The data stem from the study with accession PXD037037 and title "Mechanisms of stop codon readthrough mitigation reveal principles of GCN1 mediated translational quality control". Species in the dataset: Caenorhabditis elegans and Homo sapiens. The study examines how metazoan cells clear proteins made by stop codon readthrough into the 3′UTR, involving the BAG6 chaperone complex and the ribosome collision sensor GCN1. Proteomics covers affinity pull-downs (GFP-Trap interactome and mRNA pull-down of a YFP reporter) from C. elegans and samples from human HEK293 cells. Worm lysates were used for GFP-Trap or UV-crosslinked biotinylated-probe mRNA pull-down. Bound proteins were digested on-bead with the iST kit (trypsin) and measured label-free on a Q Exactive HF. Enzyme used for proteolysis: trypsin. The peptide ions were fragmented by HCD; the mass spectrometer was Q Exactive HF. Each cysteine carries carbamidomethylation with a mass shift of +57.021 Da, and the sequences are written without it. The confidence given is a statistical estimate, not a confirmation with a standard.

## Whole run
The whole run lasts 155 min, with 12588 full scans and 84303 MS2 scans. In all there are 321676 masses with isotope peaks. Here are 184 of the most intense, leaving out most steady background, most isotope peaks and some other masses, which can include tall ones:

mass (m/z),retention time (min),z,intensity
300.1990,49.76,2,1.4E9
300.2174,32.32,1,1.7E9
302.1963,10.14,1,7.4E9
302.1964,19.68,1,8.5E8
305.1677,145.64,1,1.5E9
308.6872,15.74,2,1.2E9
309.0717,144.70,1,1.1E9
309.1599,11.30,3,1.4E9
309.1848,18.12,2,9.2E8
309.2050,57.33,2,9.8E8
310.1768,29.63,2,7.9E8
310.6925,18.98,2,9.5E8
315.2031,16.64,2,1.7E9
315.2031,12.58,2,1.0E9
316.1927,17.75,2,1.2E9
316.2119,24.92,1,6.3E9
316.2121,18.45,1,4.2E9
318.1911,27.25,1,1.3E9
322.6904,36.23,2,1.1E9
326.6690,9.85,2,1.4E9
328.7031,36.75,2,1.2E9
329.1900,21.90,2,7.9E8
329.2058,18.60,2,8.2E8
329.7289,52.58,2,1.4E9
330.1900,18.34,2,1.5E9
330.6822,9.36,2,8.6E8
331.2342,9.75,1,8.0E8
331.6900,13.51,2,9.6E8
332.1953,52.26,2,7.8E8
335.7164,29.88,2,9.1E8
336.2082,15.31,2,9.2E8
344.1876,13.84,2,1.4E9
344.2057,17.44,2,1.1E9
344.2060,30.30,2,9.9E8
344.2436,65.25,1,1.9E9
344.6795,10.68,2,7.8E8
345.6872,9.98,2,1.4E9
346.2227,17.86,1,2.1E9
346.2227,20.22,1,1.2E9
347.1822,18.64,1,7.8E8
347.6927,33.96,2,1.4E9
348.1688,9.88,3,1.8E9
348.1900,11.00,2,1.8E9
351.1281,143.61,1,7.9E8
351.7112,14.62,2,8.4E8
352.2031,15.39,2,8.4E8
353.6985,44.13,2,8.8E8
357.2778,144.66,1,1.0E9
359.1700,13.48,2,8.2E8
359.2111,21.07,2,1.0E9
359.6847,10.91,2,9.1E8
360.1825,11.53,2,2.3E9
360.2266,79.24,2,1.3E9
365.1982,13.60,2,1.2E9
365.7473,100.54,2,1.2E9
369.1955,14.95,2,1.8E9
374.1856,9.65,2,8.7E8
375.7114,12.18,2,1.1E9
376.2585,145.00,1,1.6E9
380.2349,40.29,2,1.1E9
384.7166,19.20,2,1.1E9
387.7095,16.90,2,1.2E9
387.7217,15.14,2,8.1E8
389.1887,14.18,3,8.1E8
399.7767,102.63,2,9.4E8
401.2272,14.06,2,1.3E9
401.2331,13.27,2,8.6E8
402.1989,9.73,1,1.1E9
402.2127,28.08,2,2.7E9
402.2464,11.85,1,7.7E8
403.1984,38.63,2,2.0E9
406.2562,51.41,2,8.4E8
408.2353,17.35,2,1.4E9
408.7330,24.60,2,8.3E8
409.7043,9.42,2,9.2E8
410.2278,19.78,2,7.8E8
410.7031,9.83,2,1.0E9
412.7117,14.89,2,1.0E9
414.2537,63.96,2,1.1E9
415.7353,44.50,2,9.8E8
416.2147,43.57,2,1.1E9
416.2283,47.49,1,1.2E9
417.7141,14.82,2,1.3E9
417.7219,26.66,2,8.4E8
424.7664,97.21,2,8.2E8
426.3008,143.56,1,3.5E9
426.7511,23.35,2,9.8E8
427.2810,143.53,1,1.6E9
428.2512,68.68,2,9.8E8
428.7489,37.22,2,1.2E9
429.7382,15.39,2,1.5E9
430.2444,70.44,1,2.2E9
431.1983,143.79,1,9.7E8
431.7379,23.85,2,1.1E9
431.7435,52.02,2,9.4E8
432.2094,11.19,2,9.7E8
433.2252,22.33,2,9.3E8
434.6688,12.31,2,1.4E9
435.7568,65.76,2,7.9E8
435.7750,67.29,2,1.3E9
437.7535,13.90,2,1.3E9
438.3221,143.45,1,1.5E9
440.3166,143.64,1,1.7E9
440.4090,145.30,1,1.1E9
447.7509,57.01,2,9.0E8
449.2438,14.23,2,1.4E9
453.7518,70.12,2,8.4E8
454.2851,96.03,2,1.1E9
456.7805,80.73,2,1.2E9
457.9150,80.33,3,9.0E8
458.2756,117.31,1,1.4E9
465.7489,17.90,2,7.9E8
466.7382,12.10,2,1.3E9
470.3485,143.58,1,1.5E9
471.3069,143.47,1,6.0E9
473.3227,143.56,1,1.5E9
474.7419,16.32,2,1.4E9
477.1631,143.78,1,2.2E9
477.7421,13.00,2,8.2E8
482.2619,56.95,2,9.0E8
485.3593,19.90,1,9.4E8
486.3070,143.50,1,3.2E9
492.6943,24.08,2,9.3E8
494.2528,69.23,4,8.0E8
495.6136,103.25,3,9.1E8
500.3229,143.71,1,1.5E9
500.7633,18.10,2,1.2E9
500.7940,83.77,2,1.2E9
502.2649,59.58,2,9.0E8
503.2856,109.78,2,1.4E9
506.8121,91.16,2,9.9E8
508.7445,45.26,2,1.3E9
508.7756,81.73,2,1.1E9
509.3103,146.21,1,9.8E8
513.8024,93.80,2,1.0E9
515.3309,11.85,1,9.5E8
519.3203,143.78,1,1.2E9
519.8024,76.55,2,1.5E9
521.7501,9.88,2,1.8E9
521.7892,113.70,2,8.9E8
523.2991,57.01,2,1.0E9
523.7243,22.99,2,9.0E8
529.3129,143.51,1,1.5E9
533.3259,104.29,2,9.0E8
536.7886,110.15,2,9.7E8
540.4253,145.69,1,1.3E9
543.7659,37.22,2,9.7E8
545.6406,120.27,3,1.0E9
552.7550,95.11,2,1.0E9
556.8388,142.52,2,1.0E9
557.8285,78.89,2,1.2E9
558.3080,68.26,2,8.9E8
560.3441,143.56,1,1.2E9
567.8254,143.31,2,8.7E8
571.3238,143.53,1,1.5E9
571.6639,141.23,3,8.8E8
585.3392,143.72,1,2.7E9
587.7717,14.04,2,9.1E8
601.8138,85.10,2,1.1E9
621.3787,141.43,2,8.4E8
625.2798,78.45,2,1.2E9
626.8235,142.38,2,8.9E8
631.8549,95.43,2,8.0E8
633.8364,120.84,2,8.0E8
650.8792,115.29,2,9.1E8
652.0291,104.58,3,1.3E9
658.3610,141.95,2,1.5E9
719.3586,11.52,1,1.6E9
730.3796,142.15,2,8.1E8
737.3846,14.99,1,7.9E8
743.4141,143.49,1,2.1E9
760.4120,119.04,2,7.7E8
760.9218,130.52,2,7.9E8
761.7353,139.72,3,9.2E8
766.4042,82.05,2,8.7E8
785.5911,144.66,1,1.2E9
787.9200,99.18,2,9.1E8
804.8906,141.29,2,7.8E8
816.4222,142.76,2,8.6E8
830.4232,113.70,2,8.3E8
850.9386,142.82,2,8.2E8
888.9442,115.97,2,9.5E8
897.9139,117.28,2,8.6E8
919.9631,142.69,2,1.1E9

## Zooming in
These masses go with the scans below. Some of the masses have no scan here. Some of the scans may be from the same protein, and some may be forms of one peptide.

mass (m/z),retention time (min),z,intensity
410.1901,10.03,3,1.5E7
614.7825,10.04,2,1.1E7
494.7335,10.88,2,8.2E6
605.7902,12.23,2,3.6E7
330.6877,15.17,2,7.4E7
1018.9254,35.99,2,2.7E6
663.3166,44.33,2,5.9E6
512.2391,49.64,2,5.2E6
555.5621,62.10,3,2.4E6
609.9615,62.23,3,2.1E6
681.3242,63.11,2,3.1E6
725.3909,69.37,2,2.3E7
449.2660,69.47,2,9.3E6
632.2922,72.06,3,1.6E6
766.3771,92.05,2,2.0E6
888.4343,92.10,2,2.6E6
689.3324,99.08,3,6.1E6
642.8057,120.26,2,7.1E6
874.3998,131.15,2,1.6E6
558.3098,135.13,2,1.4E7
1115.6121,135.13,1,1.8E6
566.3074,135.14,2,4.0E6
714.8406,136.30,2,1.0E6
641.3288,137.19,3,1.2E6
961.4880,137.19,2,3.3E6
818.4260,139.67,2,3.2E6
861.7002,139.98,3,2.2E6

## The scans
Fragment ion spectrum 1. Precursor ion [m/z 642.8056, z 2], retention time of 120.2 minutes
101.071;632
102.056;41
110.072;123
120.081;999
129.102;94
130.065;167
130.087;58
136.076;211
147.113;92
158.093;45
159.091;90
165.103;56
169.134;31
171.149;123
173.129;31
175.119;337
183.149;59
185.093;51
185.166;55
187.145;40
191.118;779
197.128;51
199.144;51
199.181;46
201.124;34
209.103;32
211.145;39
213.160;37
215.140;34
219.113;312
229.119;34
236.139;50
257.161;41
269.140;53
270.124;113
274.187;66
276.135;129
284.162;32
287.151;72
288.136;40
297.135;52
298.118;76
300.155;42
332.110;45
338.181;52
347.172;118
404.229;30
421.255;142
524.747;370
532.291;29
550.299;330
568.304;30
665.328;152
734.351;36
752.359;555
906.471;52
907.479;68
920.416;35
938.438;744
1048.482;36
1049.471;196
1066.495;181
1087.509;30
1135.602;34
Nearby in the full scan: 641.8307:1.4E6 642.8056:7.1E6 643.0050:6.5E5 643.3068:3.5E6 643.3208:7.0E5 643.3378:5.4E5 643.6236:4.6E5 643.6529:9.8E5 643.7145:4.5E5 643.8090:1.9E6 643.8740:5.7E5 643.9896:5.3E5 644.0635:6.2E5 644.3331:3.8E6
First choice: AFQWSDEFVR
Confidence: 99%
Interpreted peaks: 101.071 is Q immonium, 102.056 is E immonium, 120.081 is F immonium, 158.093 is y1-NH3, 159.091 is W immonium, 175.119 is y1, 191.118 is a2, 219.113 is b2, 257.161 is y2-NH3, 274.187 is y2, 276.135 is int. FQ, 332.110 is int. SDE, 347.172 is b3, 404.229 is y3-NH3, 421.255 is y3, 524.747 is y8-H2O^2, 532.291 is y4-H2O, 550.299 is y4, 665.328 is y5, 734.351 is y6-H2O, 752.359 is y6, 938.438 is y7, 1048.482 is y8-H2O, 1049.471 is y8-NH3, 1066.495 is y8

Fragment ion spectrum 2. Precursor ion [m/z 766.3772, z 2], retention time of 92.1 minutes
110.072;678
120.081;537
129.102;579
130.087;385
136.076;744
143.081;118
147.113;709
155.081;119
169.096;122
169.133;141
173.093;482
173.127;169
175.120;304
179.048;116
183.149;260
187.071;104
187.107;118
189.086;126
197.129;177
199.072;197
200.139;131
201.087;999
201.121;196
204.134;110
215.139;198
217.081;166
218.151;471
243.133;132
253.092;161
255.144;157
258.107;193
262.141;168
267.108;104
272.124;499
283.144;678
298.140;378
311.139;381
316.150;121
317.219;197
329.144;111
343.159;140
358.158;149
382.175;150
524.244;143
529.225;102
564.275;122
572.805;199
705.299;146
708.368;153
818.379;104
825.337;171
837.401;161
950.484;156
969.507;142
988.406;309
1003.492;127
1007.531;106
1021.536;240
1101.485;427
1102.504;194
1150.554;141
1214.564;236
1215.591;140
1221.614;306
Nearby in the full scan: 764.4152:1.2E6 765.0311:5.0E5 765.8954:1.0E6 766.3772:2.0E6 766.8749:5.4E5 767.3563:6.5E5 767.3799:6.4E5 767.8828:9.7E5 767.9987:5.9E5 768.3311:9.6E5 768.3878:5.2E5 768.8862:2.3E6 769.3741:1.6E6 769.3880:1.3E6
First choice: FYAEALEEERFK
Confidence: 99%
Interpreted peaks: 120.081 is F immonium, 129.102 is y1-H2O, 130.087 is y1-NH3, 136.076 is Y immonium, 147.113 is y1, 272.124 is int. AEA, 283.144 is a2, 311.139 is b2, 382.175 is b3, 708.368 is y5, 837.401 is y6, 950.484 is y7, 1021.536 is y8, 1150.554 is y9, 1221.614 is y10

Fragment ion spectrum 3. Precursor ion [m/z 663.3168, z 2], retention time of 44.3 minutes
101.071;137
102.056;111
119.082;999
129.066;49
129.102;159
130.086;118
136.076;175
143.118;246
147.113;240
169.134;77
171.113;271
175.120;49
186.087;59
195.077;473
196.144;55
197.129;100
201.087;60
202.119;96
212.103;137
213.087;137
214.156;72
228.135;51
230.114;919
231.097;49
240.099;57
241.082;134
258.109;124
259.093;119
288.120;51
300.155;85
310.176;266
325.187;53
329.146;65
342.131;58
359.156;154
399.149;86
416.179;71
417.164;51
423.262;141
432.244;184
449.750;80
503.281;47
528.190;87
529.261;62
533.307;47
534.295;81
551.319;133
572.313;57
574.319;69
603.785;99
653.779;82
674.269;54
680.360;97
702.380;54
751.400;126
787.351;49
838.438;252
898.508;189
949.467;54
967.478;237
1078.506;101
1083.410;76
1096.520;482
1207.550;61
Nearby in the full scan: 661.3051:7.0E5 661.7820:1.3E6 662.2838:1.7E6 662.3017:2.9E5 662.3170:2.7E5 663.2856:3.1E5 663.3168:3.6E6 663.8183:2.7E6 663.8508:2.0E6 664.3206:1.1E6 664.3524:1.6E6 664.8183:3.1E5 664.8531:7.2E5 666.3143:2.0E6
First choice: TQEESAEQLYK
Confidence: 99%
Interpreted peaks: 101.071 is Q immonium, 102.056 is E immonium, 129.102 is y1-H2O, 130.086 is y1-NH3, 136.076 is Y immonium, 147.113 is y1, 201.087 is int. AE, 202.119 is a2, 212.103 is b2-H2O, 213.087 is b2-NH3, 230.114 is b2, 231.097 is int. EE-CO, 240.099 is int. QE-H2O, 241.082 is int. EE-H2O, 258.109 is int. QE, 259.093 is int. EE, 288.120 is int. ESA, 310.176 is y2, 329.146 is int. AEQ, 342.131 is b3-NH3, 359.156 is b3, 416.179 is int. SAEQ, 417.164 is int. EESA, 423.262 is y3, 533.307 is y4-H2O, 534.295 is y4-NH3, 551.319 is y4, 603.785 is y10-H2O^2, 680.360 is y5, 751.400 is y6, 838.438 is y7, 949.467 is y8-H2O, 967.478 is y8, 1078.506 is y9-H2O, 1096.520 is y9, 1207.550 is y10-NH3
Likely co-fragmented peptide: AVEEPVQAAPTSK, 2+, precursor 663.85. Ions: 171.113 is b2, 300.155 is b3, 432.244 is y4, 503.281 is y5, 574.319 is y6, 702.380 is y7

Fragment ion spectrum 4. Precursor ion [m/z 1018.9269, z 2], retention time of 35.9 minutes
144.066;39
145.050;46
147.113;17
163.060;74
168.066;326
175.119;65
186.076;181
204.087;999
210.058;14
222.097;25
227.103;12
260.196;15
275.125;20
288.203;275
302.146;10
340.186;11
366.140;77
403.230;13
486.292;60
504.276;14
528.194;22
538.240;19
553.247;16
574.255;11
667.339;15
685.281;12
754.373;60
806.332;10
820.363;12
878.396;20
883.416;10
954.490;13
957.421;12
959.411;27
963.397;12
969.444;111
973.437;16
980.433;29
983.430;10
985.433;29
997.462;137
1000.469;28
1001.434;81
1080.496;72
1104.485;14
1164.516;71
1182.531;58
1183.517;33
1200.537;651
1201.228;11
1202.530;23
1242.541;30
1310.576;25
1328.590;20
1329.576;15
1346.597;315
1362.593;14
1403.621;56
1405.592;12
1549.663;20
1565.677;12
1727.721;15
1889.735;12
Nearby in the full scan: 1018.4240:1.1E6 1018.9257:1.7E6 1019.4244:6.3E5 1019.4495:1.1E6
First choice: N[Glycan:HexNAc2Hex3Fuc1]ESYTDIR via the M+1 peak
Confidence: 90%
Interpreted peaks: 144.066 is ox HexNAc fragment, 168.066 is ox HexNAc-2H2O, 175.119 is y1, 186.076 is ox HexNAc-H2O, 204.087 is ox HexNAc, 288.203 is y2, 366.140 is ox HexHexNAc, 403.230 is y3, 504.276 is y4, 528.194 is ox Hex2HexNAc, 667.339 is y5, 754.373 is y6, 883.416 is y7, 997.462 is Y0, 1200.537 is Y1, 1346.597 is Y1+Fuc, 1403.621 is Y2, 1549.663 is Y2+Fuc, 1565.677 is Y3, 1727.721 is Y4

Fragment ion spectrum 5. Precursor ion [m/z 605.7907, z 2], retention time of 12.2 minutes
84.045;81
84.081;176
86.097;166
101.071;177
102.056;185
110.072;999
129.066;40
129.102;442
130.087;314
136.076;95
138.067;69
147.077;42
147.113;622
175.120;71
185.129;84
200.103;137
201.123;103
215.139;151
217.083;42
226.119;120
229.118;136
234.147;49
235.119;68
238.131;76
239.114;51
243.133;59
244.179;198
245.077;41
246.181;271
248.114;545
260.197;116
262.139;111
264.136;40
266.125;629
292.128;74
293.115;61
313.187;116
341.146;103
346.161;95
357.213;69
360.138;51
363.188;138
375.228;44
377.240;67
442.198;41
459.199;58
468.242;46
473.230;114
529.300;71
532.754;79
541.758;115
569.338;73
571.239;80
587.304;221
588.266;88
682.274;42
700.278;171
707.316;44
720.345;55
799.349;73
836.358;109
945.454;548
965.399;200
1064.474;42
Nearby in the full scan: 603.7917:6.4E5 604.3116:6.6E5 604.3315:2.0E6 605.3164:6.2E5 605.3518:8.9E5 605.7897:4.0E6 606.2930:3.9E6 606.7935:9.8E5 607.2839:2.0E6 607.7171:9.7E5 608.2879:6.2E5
First choice: GAHPQDTEEVK
Confidence: 99%
Interpreted peaks: 84.045 is E-H2O immonium, 84.081 is K-NH3 immonium, 101.071 is a2, 102.056 is E immonium, 110.072 is H immonium, 129.066 is b2, 129.102 is y1-H2O, 130.087 is y1-NH3, 147.113 is y1, 201.123 is int. EV-CO, 217.083 is int. DT, 226.119 is int. PQ, 229.118 is int. EV, 235.119 is int. HP, 238.131 is a3, 246.181 is y2, 248.114 is b3-H2O, 266.125 is b3, 341.146 is int. PQD, 357.213 is y3-H2O, 375.228 is y3, 442.198 is int. PQDT, 473.230 is y8^2, 532.754 is y9-H2O^2, 541.758 is y9^2, 571.239 is int. PQDTE, 587.304 is y5-H2O, 700.278 is int. PQDTEE, 707.316 is b7, 720.345 is y6, 836.358 is b8, 945.454 is y8, 965.399 is b9, 1064.474 is b10

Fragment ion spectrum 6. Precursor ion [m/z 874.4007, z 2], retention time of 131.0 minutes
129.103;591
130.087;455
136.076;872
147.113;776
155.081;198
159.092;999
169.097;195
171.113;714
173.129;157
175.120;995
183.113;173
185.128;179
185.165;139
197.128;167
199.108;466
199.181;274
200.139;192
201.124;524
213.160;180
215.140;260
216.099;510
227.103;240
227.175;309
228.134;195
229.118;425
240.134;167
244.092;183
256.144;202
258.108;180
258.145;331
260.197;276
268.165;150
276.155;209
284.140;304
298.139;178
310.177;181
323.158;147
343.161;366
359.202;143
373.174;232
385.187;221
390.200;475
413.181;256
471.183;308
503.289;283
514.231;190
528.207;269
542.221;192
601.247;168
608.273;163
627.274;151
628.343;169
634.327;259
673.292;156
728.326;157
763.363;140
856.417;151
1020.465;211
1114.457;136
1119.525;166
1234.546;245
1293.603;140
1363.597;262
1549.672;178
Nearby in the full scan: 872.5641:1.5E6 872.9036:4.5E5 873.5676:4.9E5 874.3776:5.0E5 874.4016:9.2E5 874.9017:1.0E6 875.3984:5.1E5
First choice: TPWEDVEQEMINEK
Confidence: 99%
Interpreted peaks: 129.103 is y1-H2O, 130.087 is y1-NH3, 147.113 is y1, 159.092 is W immonium, 171.113 is a2, 199.108 is b2, 258.145 is y2-H2O, 276.155 is y2, 373.174 is y3-NH3, 385.187 is b3, 390.200 is y3, 413.181 is int. PWE, 503.289 is y4, 514.231 is b4, 528.207 is int. PWED, 627.274 is int. PWEDV, 634.327 is y5, 673.292 is y11-H2O^2, 728.326 is b6, 763.363 is y6, 1020.465 is y8, 1114.457 is b9, 1119.525 is y9, 1234.546 is y10, 1363.597 is y11, 1549.672 is y12

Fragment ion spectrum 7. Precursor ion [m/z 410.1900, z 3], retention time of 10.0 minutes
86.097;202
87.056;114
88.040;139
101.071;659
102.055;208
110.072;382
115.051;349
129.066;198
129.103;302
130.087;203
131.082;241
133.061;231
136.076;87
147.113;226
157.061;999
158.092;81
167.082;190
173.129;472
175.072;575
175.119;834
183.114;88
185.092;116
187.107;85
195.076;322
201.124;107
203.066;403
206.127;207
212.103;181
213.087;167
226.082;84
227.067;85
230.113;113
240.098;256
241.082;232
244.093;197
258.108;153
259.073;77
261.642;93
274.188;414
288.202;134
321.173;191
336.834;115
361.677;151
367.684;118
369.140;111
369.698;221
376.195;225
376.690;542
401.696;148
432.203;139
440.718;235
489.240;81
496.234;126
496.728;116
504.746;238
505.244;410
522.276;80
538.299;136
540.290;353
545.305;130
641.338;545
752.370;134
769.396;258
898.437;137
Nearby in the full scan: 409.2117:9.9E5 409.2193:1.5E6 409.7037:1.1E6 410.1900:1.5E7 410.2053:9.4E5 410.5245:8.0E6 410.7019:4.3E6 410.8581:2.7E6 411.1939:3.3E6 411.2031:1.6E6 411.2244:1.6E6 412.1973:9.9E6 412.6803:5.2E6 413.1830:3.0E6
First choice: SDQEQTEHVR
Confidence: 99%
Interpreted peaks: 88.040 is D immonium, 101.071 is Q immonium, 102.055 is E immonium, 110.072 is H immonium, 158.092 is y1-NH3, 175.072 is a2, 175.119 is y1, 203.066 is b2, 206.127 is y3^2, 212.103 is int. QT-H2O, 230.113 is int. QT, 240.098 is int. QE-H2O, 244.093 is int. DQ, 258.108 is int. QE, 261.642 is y4-H2O^2, 274.188 is y2, 321.173 is y5^2, 376.195 is y6-H2O^2, 376.690 is y6-NH3^2, 440.718 is y7-H2O^2, 504.746 is y8-H2O^2, 505.244 is y8-NH3^2, 522.276 is y4-H2O, 540.290 is y4, 641.338 is y5, 752.370 is y6-NH3, 769.396 is y6, 898.437 is y7

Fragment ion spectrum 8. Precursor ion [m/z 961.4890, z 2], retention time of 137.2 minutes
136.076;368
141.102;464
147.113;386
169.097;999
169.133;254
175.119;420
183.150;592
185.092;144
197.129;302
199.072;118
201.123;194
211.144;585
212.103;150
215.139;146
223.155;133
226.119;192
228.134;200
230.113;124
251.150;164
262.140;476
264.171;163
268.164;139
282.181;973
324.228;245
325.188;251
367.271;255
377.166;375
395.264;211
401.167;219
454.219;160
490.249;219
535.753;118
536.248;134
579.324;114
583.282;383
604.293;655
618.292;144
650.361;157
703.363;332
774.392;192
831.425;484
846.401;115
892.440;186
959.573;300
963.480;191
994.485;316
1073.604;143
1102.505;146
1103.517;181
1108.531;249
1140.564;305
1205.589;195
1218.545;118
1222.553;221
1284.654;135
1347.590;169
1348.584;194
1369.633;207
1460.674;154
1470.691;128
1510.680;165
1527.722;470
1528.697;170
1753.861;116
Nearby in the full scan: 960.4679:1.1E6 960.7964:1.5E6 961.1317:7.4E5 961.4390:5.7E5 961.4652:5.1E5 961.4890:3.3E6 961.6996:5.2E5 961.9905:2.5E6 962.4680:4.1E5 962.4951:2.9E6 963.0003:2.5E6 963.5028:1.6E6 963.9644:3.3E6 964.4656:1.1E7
First choice: APLLGTFNNYGAVNLDDK
Confidence: 99%
Interpreted peaks: 136.076 is Y immonium, 141.102 is a2, 147.113 is y1, 169.097 is b2, 183.150 is int. PL-CO, 211.144 is int. PL, 228.134 is int. NL, 262.140 is y2, 264.171 is b3-H2O, 282.181 is b3, 324.228 is int. PLL, 367.271 is a4, 377.166 is y3, 395.264 is b4, 490.249 is y4, 604.293 is y5, 703.363 is y6, 774.392 is y7, 831.425 is y8, 994.485 is y9, 1108.531 is y10, 1222.553 is y11, 1369.633 is y12, 1470.691 is y13, 1510.680 is y14-NH3, 1527.722 is y14, 1753.861 is y16

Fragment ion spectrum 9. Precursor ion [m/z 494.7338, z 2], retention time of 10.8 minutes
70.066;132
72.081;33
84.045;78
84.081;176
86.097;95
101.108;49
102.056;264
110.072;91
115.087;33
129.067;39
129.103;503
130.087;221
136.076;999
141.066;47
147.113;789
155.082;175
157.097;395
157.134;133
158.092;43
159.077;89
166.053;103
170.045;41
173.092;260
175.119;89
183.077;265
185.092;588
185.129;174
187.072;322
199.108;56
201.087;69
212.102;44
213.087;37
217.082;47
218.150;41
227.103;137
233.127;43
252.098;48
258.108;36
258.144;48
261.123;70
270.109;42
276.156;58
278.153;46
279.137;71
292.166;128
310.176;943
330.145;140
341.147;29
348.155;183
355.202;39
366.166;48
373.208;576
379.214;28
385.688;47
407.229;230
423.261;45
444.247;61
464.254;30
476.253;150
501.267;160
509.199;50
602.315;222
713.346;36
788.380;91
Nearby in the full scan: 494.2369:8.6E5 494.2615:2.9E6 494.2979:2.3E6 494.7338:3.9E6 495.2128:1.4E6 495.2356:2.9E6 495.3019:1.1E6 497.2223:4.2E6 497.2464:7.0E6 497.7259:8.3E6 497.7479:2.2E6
First choice: EAGETGAPEK
Confidence: 99%
Interpreted peaks: 70.066 is P immonium, 84.045 is E-H2O immonium, 84.081 is K-NH3 immonium, 101.108 is K immonium, 102.056 is a1, 129.103 is y1-H2O, 130.087 is y1-NH3, 147.113 is y1, 173.092 is a2, 183.077 is b2-H2O, 201.087 is b2, 258.108 is b3, 258.144 is y2-H2O, 276.156 is y2, 355.202 is y3-H2O, 373.208 is y3, 385.688 is y8-H2O^2, 444.247 is y4, 501.267 is y5, 602.315 is y6, 713.346 is y7-H2O, 788.380 is y8

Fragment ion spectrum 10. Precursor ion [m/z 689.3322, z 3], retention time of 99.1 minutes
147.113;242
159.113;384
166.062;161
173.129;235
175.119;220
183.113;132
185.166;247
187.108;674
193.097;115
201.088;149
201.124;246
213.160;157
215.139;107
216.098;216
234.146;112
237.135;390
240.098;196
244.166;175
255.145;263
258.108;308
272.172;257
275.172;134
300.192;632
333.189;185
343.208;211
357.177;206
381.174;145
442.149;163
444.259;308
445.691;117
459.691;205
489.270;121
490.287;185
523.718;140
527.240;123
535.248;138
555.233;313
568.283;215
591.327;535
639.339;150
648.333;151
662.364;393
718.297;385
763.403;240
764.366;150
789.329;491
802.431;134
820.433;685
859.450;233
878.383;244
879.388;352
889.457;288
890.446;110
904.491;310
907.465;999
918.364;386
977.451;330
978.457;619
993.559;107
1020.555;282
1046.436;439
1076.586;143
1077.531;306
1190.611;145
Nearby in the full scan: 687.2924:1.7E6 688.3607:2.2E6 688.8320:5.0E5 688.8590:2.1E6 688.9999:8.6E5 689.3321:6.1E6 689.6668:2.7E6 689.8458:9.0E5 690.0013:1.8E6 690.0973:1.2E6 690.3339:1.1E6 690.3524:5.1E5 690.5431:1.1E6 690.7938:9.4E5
First choice: CSHGLYAEQLSGTAFTAPR
Confidence: 99%
Interpreted peaks: 173.129 is int. LS-CO, 175.119 is y1, 183.113 is int. LS-H2O, 201.088 is int. AE, 201.124 is int. LS, 240.098 is int. EQ-H2O, 255.145 is y2-NH3, 258.108 is int. EQ, 272.172 is y2, 343.208 is y3, 442.149 is b4, 444.259 is y4, 459.691 is b8^2, 523.718 is b9^2, 527.240 is a5, 555.233 is b5, 591.327 is y5, 639.339 is y12^2, 662.364 is y6, 718.297 is b6, 763.403 is y7, 789.329 is b7, 802.431 is y8-H2O, 820.433 is y8, 889.457 is y9-H2O, 890.446 is y9-NH3, 907.465 is y9, 918.364 is b8, 1020.555 is y10, 1046.436 is b9

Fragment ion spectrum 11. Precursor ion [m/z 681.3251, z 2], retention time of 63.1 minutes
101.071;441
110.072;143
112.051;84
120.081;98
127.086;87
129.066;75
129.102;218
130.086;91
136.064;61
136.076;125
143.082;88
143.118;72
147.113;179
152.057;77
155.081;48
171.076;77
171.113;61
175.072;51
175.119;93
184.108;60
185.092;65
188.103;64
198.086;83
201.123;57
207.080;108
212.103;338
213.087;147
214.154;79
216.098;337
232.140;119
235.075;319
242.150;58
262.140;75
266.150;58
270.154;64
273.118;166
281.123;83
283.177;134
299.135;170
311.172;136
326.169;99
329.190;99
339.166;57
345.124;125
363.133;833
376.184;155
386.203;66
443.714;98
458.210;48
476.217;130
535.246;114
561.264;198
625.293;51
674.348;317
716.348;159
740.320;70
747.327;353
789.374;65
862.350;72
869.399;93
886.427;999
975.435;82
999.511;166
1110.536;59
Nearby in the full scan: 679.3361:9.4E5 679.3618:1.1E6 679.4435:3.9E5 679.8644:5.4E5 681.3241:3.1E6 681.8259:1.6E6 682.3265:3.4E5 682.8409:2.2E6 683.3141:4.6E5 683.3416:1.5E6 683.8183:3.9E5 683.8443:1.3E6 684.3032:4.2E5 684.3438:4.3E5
First choice: M[Oxidation]SQLPDLGQNDK
Confidence: 99%
Interpreted peaks: 101.071 is Q immonium, 129.102 is y1-H2O, 130.086 is y1-NH3, 143.118 is int. LG-CO, 147.113 is y1, 171.076 is b2-CH4SO, 171.113 is int. LG, 185.092 is int. PD-CO, 188.103 is int. SQ-CO, 198.086 is int. SQ-H2O, 207.080 is a2, 213.087 is int. PD, 214.154 is int. QL-CO, 216.098 is int. SQ, 235.075 is b2, 242.150 is int. QL, 262.140 is y2, 299.135 is b3-CH4SO, 326.169 is int. LPD, 345.124 is b3-H2O, 363.133 is b3, 376.184 is y3, 443.714 is y8^2, 458.210 is b4-H2O, 476.217 is b4, 561.264 is y5, 625.293 is int. PDLGQN, 674.348 is y6, 789.374 is y7, 869.399 is y8-NH3, 886.427 is y8, 999.511 is y9, 1110.536 is y10-NH3

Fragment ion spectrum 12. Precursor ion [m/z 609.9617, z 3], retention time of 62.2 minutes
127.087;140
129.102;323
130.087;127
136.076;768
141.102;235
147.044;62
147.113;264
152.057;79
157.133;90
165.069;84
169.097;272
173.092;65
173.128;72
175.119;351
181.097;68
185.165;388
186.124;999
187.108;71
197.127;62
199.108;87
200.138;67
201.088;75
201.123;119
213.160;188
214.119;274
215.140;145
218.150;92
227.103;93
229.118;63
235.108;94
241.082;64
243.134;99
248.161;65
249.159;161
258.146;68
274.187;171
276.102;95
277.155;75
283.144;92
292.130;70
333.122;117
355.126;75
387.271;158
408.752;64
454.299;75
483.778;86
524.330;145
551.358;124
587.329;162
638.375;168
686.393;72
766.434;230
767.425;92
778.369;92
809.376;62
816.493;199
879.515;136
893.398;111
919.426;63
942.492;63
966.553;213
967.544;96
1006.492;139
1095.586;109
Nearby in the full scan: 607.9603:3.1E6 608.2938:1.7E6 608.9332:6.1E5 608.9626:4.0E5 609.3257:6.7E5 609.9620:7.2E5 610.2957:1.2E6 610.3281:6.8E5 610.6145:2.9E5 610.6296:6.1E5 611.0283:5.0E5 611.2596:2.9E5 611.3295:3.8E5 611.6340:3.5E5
First choice: NVEENM[Oxidation]ESLQNHLVR
Confidence: 99%
Interpreted peaks: 175.119 is y1, 186.124 is a2, 214.119 is b2, 274.187 is y2, 387.271 is y3, 483.778 is y8^2, 524.330 is y4, 638.375 is y5, 766.434 is y6, 879.515 is y7, 966.553 is y8, 1095.586 is y9

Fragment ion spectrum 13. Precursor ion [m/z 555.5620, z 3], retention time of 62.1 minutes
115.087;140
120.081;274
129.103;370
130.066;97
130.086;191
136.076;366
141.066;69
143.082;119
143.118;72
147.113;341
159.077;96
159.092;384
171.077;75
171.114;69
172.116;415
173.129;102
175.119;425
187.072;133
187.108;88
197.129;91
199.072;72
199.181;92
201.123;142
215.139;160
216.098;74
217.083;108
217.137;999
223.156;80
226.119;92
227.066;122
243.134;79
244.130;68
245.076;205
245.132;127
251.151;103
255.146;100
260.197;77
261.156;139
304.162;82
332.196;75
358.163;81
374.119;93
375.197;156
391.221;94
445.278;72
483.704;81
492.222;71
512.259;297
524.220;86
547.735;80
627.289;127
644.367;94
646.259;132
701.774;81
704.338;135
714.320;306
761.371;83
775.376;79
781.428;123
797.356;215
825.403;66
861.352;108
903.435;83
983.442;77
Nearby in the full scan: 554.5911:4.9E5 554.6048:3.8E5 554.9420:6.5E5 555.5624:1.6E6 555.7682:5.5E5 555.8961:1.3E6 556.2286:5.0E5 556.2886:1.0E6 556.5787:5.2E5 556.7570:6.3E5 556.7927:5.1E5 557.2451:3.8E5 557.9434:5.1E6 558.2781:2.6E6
First choice: MLEDEWM[Oxidation]SDHAER
Confidence: 99%
Interpreted peaks: 159.092 is W immonium, 175.119 is y1, 217.137 is a2, 245.132 is b2, 304.162 is y2, 358.163 is int. LED, 374.119 is int. EDE, 375.197 is y3, 492.222 is y8-CH4SO^2, 512.259 is y4, 524.220 is y8^2, 627.289 is y5, 646.259 is y10^2, 701.774 is y11-H2O^2, 714.320 is y6, 797.356 is y7-CH4SO, 861.352 is y7, 983.442 is y8-CH4SO

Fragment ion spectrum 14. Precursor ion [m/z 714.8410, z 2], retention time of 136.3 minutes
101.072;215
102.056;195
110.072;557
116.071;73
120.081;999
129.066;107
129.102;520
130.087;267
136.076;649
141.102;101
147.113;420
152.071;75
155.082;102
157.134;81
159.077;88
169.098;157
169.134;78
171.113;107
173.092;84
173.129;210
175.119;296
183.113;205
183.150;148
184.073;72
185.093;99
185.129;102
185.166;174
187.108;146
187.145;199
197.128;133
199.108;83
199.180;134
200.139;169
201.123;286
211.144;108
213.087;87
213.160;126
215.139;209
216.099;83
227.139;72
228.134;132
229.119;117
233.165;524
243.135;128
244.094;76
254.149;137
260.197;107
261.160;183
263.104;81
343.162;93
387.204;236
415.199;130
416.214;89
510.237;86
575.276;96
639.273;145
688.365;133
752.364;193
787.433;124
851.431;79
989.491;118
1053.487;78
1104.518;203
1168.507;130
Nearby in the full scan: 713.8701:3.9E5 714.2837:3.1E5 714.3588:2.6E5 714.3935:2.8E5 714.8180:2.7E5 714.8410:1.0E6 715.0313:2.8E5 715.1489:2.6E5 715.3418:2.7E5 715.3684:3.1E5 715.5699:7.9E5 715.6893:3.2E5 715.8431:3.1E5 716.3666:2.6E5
First choice: LFDSDVLESM[Oxidation]TR
Confidence: 99%
Interpreted peaks: 102.056 is E immonium, 120.081 is F immonium, 175.119 is y1, 233.165 is a2, 261.160 is b2, 510.237 is y4, 575.276 is y5-CH4SO, 639.273 is y5, 688.365 is y6-CH4SO, 752.364 is y6, 787.433 is y7-CH4SO, 851.431 is y7, 989.491 is y9-CH4SO, 1053.487 is y9, 1104.518 is y10-CH4SO, 1168.507 is y10

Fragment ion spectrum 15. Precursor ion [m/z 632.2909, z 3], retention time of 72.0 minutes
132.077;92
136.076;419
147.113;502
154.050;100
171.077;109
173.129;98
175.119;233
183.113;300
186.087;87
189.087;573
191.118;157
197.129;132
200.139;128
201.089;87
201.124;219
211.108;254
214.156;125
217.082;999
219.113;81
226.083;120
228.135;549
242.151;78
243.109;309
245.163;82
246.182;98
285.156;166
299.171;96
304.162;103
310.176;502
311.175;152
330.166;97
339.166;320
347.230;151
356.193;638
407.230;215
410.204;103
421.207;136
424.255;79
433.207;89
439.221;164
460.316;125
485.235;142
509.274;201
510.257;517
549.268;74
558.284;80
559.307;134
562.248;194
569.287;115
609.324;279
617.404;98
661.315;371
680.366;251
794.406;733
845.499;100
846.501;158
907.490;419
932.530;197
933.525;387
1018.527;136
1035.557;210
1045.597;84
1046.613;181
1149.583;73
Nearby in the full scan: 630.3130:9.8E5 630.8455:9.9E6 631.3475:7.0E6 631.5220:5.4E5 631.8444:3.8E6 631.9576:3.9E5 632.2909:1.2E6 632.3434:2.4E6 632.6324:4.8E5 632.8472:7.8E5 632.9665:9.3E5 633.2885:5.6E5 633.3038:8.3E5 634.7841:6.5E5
First choice: VELHYESM[Oxidation]EVVEEER via the M+1 peak
Confidence: 70%
Interpreted peaks: 136.076 is Y immonium, 175.119 is y1, 201.124 is a2, 211.108 is b2-H2O, 304.162 is y2, 433.207 is y3, 562.248 is y4, 661.315 is y5

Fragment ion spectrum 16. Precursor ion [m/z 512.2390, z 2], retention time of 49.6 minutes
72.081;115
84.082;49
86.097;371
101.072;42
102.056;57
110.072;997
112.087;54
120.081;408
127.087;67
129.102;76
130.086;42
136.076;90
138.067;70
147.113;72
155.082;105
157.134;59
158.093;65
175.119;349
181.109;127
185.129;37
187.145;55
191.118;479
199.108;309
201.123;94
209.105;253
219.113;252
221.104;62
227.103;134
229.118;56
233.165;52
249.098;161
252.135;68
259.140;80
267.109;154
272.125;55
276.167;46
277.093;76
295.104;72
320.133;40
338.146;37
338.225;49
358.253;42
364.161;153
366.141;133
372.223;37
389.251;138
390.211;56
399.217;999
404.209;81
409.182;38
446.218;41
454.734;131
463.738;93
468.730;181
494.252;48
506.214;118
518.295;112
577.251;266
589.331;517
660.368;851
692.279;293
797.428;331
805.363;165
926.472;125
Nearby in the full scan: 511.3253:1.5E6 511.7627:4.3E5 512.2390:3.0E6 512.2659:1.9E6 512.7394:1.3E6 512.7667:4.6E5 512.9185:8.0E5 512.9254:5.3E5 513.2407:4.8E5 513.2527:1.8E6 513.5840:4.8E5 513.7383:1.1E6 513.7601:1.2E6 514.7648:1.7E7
First choice: AFLDAGCNR
Confidence: 99%
Interpreted peaks: 86.097 is L/I immonium, 112.087 is R-NH3 immonium, 120.081 is F immonium, 158.093 is y1-NH3, 175.119 is y1, 191.118 is a2, 219.113 is b2, 506.214 is y4, 577.251 is y5, 692.279 is y6, 805.363 is y7

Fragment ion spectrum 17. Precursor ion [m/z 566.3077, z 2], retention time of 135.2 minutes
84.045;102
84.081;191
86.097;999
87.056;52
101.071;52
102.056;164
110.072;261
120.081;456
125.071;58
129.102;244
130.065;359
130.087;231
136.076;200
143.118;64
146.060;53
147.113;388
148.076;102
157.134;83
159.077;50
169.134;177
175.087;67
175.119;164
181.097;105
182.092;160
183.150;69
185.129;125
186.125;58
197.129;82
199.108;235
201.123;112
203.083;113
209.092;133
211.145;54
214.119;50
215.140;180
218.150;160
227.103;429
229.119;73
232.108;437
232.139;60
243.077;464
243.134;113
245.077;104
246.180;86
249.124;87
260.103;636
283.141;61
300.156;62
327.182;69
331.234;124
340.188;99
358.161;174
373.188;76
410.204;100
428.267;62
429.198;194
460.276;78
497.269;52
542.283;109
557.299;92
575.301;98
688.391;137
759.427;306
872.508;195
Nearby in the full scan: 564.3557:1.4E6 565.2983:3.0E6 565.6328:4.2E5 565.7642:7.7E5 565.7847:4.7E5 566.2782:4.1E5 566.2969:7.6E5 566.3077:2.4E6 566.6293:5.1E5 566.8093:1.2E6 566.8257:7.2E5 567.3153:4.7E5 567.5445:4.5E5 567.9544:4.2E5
First choice: GW[Oxidation]IALDELAK
Confidence: 75%
Interpreted peaks: 84.045 is E-H2O immonium, 84.081 is K-NH3 immonium, 86.097 is L/I immonium, 102.056 is E immonium, 129.102 is y1-H2O, 130.087 is y1-NH3, 147.113 is y1, 201.123 is y2-NH3, 218.150 is y2, 232.108 is a2, 260.103 is b2, 300.156 is int. ALD, 331.234 is y3, 358.161 is int. LDE, 373.188 is b3, 429.198 is int. ALDE, 460.276 is y4, 575.301 is y5, 688.391 is y6, 759.427 is y7, 872.508 is y8

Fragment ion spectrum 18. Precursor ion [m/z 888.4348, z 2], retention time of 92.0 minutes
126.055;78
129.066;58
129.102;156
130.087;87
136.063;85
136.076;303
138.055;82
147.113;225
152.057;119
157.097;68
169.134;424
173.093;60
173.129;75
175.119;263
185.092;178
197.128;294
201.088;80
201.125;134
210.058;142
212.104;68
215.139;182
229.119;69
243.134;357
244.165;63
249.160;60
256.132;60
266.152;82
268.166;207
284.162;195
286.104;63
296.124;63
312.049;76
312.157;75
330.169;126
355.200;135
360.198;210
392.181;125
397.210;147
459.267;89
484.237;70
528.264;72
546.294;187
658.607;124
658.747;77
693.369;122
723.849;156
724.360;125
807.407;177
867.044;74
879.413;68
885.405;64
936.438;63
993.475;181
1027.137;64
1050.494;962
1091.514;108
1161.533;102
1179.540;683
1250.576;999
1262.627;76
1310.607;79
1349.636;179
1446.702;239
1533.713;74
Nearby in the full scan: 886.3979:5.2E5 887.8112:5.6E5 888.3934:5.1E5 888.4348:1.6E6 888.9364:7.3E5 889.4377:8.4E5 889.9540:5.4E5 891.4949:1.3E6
First choice: LESPVAEGGENFSVGQR
Confidence: 99%
Interpreted peaks: 129.102 is int. VG-CO, 157.097 is int. VG, 169.134 is int. PV-CO, 173.093 is int. AE-CO, 175.119 is y1, 185.092 is int. SP, 197.128 is int. PV, 201.088 is int. AE, 215.139 is a2, 243.134 is b2, 266.152 is int. SPV-H2O, 268.166 is int. PVA, 284.162 is int. SPV, 312.157 is b3-H2O, 330.169 is b3, 355.200 is int. SPVA, 360.198 is y3, 397.210 is int. PVAE, 459.267 is y4, 546.294 is y5, 693.369 is y6, 723.849 is y14^2, 807.407 is y7, 879.413 is p-H2O^2, 936.438 is y8, 993.475 is y9, 1050.494 is y10, 1161.533 is y11-H2O, 1179.540 is y11, 1250.576 is y12, 1349.636 is y13, 1446.702 is y14, 1533.713 is y15

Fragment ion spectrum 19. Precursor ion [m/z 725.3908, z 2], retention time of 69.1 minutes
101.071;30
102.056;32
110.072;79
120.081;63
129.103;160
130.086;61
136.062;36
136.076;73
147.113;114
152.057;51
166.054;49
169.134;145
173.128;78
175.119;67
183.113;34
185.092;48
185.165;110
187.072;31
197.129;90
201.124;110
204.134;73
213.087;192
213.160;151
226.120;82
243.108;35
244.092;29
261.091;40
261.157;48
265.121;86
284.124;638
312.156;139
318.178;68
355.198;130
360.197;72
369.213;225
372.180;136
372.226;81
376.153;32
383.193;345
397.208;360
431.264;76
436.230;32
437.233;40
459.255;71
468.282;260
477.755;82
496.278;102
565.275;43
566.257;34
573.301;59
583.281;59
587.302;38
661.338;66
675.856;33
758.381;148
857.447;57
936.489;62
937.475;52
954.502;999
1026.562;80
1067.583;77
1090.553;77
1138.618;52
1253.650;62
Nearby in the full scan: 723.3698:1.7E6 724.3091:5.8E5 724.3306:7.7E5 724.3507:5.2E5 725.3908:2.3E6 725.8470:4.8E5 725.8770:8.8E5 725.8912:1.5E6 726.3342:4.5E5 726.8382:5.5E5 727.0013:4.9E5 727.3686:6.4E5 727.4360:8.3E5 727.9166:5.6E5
First choice: VPDALPVGQNSPQK
Confidence: 99%
Interpreted peaks: 101.071 is Q immonium, 129.103 is y1-H2O, 130.086 is y1-NH3, 147.113 is y1, 169.134 is a2, 185.092 is int. SP, 187.072 is int. DA, 197.129 is b2, 213.087 is int. PD, 226.120 is int. PQ, 243.108 is int. QN, 284.124 is int. PDA, 312.156 is b3, 355.198 is y3-NH3, 372.226 is y3, 383.193 is b4, 397.208 is int. PDAL, 459.255 is y4, 468.282 is a5, 477.755 is y9^2, 496.278 is b5, 573.301 is y5, 583.281 is int. PVGQNS, 675.856 is y13^2, 758.381 is y7, 857.447 is y8, 936.489 is y9-H2O, 937.475 is y9-NH3, 954.502 is y9, 1067.583 is y10, 1138.618 is y11, 1253.650 is y12

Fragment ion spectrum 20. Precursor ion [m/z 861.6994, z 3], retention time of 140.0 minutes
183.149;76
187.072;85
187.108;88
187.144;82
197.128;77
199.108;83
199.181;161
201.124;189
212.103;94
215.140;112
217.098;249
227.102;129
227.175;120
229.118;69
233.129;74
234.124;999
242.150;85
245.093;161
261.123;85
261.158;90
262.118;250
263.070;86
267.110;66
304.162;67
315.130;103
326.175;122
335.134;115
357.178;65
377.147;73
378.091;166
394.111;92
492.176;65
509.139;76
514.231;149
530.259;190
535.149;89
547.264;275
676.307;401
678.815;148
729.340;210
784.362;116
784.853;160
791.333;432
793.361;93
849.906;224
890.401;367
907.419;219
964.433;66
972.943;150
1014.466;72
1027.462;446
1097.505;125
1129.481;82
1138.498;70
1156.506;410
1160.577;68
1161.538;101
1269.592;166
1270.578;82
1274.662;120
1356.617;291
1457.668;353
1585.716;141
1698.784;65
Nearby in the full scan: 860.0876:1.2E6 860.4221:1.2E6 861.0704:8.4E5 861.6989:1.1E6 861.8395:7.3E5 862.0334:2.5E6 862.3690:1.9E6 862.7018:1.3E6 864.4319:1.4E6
First choice: NFDDM[Oxidation]MDLQTSIEHVDEGWER
Confidence: 95%
Interpreted peaks: 187.072 is int. EG, 201.124 is int. SI, 229.118 is int. DL, 234.124 is a2, 242.150 is int. LQ, 245.093 is b2-NH3, 262.118 is b2, 263.070 is int. DM[Oxidation], 267.110 is int. EH, 304.162 is y2, 357.178 is int. DLQ, 377.147 is b3, 394.111 is int. DM[Oxidation]M, 492.176 is b4, 509.139 is int. DDM[Oxidation]M, 514.231 is y8^2, 547.264 is y4, 676.307 is y5, 678.815 is y11^2, 729.340 is y12^2, 784.362 is y13-H2O^2, 784.853 is y13-NH3^2, 791.333 is y6, 793.361 is y13^2, 849.906 is y14^2, 890.401 is y7, 907.419 is y15^2, 964.433 is y16-NH3^2, 972.943 is y16^2, 1027.462 is y8, 1138.498 is y9-H2O, 1156.506 is y9, 1269.592 is y10, 1356.617 is y11, 1457.668 is y12, 1585.716 is y13

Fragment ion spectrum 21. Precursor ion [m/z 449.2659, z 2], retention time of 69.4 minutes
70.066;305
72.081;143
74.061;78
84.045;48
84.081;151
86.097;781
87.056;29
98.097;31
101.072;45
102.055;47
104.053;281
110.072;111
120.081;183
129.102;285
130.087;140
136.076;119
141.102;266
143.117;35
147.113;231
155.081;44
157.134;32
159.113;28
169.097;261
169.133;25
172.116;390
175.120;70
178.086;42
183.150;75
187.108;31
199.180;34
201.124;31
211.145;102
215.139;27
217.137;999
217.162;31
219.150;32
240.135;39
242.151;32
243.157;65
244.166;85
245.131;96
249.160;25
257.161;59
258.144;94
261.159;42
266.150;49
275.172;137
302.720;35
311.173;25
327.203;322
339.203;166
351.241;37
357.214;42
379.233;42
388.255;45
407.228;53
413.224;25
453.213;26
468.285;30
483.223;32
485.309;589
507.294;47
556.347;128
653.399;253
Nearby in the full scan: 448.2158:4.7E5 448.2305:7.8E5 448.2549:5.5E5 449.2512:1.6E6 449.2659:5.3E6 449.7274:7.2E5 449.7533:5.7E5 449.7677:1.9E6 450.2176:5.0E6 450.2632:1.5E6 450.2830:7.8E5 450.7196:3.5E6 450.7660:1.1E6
First choice: MLPAPLQK
Confidence: 99%
Interpreted peaks: 70.066 is P immonium, 84.045 is Q-NH3 immonium, 84.081 is K-NH3 immonium, 86.097 is L/I immonium, 101.072 is Q immonium, 104.053 is M immonium, 129.102 is y1-H2O, 130.087 is y1-NH3, 141.102 is int. PA-CO, 147.113 is y1, 169.097 is int. PA, 183.150 is int. LP-CO, 211.145 is int. LP, 217.137 is a2, 242.151 is int. LQ, 243.157 is y4^2, 245.131 is b2, 257.161 is y2-H2O, 258.144 is y2-NH3, 266.150 is int. PAP, 275.172 is y2, 327.203 is y6^2, 339.203 is int. PLQ, 379.233 is int. LPAP, 388.255 is y3, 413.224 is b4, 468.285 is y4-NH3, 485.309 is y4, 507.294 is int. PAPLQ, 556.347 is y5, 653.399 is y6

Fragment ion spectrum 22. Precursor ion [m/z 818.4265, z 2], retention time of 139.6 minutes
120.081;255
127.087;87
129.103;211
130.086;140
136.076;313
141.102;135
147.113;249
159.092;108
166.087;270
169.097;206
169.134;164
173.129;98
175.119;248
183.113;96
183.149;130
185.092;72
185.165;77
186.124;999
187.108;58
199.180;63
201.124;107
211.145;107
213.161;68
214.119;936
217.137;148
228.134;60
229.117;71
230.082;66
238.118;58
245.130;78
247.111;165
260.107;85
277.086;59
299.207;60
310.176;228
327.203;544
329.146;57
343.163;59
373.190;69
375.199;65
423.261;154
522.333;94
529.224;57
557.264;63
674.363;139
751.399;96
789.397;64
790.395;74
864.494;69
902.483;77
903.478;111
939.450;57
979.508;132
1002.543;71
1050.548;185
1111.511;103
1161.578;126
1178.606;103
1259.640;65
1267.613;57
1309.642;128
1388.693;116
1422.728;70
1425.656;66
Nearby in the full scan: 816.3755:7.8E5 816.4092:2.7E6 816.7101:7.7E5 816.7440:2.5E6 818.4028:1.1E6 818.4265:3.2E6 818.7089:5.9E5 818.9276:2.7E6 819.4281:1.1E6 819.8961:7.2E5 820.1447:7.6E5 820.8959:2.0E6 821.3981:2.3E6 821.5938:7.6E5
First choice: NVLMQADLNDVLYK
Confidence: 99%
Interpreted peaks: 129.103 is y1-H2O, 130.086 is y1-NH3, 136.076 is Y immonium, 147.113 is y1, 185.165 is int. VL-CO, 186.124 is a2, 201.124 is int. DL-CO, 213.161 is int. VL, 214.119 is b2, 217.137 is int. LM-CO, 228.134 is int. LN, 229.117 is int. DL, 245.130 is int. LM, 260.107 is int. MQ, 299.207 is a3, 310.176 is y2, 327.203 is b3, 329.146 is int. NDV, 343.163 is int. DLN, 373.190 is int. LMQ, 423.261 is y3, 522.333 is y4, 751.399 is y6, 979.508 is y8, 1050.548 is y9, 1161.578 is y10-NH3, 1178.606 is y10, 1309.642 is y11, 1422.728 is y12

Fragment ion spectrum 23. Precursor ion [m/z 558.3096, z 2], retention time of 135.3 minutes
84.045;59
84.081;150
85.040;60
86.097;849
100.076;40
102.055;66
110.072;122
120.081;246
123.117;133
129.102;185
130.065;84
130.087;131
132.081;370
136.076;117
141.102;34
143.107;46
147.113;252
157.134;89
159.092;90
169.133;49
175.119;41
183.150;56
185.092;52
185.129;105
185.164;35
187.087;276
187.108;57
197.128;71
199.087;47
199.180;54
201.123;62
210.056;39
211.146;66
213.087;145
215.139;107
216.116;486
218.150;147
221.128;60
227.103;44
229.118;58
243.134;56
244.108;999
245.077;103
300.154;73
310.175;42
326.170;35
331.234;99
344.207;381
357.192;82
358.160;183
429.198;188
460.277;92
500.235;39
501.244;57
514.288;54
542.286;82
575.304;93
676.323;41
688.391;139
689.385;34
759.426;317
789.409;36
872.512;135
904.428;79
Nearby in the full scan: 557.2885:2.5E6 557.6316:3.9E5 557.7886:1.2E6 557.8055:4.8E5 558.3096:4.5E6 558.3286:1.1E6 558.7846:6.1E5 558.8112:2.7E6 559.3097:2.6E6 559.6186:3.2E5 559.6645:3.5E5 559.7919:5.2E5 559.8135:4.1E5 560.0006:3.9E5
First choice: GWIALDELAK
Confidence: 99%
Interpreted peaks: 84.045 is E-H2O immonium, 84.081 is K-NH3 immonium, 86.097 is L/I immonium, 102.055 is E immonium, 129.102 is y1-H2O, 130.087 is y1-NH3, 147.113 is y1, 157.134 is int. IA-CO, 159.092 is W immonium, 185.129 is int. IA, 201.123 is y2-NH3, 215.139 is int. EL-CO, 216.116 is a2, 218.150 is y2, 229.118 is int. LD, 243.134 is int. EL, 244.108 is b2, 245.077 is int. DE, 300.154 is int. ALD, 331.234 is y3, 357.192 is b3, 358.160 is int. LDE, 429.198 is int. ALDE, 460.277 is y4, 575.304 is y5, 688.391 is y6, 759.426 is y7, 872.512 is y8

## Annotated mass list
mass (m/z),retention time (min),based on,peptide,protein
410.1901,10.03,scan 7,SDQEQTEHVR,mrps-22
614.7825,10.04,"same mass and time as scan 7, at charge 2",SDQEQTEHVR,mrps-22
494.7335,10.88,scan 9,EAGETGAPEK,hars-1
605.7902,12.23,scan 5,GAHPQDTEEVK,pcp-5
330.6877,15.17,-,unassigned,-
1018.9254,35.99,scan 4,N[Glycan:HexNAc2Hex3Fuc1]ESYTDIR via the M+1 peak,pcp-5
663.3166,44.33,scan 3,TQEESAEQLYK,pcp-5
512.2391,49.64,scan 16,AFLDAGCNR,pcp-5
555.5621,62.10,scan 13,MLEDEWM[Oxidation]SDHAER,odr-4
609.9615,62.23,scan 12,NVEENM[Oxidation]ESLQNHLVR,C15H9.4
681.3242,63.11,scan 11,M[Oxidation]SQLPDLGQNDK,hars-1
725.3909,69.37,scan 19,VPDALPVGQNSPQK,hgo-1
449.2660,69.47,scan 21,MLPAPLQK,spcs-1
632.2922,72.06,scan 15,VELHYESM[Oxidation]EVVEEER via the M+1 peak (uncertain),"odr-4, if the peptide is right"
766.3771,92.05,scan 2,FYAEALEEERFK,C15H9.4
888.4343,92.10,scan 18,LESPVAEGGENFSVGQR,mrp-3
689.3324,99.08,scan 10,CSHGLYAEQLSGTAFTAPR,hgo-1
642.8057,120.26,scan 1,AFQWSDEFVR,mrp-3
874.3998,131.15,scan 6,TPWEDVEQEMINEK,hars-1
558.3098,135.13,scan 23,GWIALDELAK,pcp-5
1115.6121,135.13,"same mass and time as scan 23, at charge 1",GWIALDELAK,pcp-5
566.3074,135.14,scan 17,GW[Oxidation]IALDELAK (uncertain),"pcp-5, if the peptide is right"
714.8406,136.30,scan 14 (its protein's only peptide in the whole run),LFDSDVLESM[Oxidation]TR,fath-1 (rests on one peptide)
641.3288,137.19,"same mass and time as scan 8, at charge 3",APLLGTFNNYGAVNLDDK,mrp-3
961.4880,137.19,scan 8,APLLGTFNNYGAVNLDDK,mrp-3
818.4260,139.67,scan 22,NVLMQADLNDVLYK,mrp-3
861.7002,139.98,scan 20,NFDDM[Oxidation]MDLQTSIEHVDEGWER,odr-4

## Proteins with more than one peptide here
- Scans 1, 8, 18 and 22: 4 peptides of ABC transmembrane type-1 domain-containing protein (mrp-3, Q19048). These scans cover residues 274-291, 711-724, 1138-1147 and 1391-1407 of its 1505 residues.
- Scans 2 and 12: 2 peptides of Transmembrane and coiled-coil domains protein 2 (C15H9.4, Q18025). These scans cover residues 304-315 and 357-371 of its 467 residues.
- Scans 3, 4, 5, 16 and 23: 5 peptides of Prolyl carboxy peptidase like protein 5 (pcp-5, P34676). These scans cover residues 125-132, 219-227, 233-242, 315-325 and 472-482 of its 507 residues. Scan 17 may belong here too.
- Scans 6, 9 and 11: 3 peptides of Histidine--tRNA ligase (hars-1, P34183). These scans cover residues 47-56, 251-264 and 296-307 of its 521 residues.
- Scans 10 and 19: 2 peptides of Homogentisate 1,2-dioxygenase (hgo-1, Q9Y041). These scans cover residues 24-56 of its 437 residues.
- Scans 13 and 20: 2 peptides of Odorant response abnormal protein 4 (odr-4, Q8I7F8). These scans cover residues 102-114 and 398-418 of its 475 residues. Scan 15 may belong here too.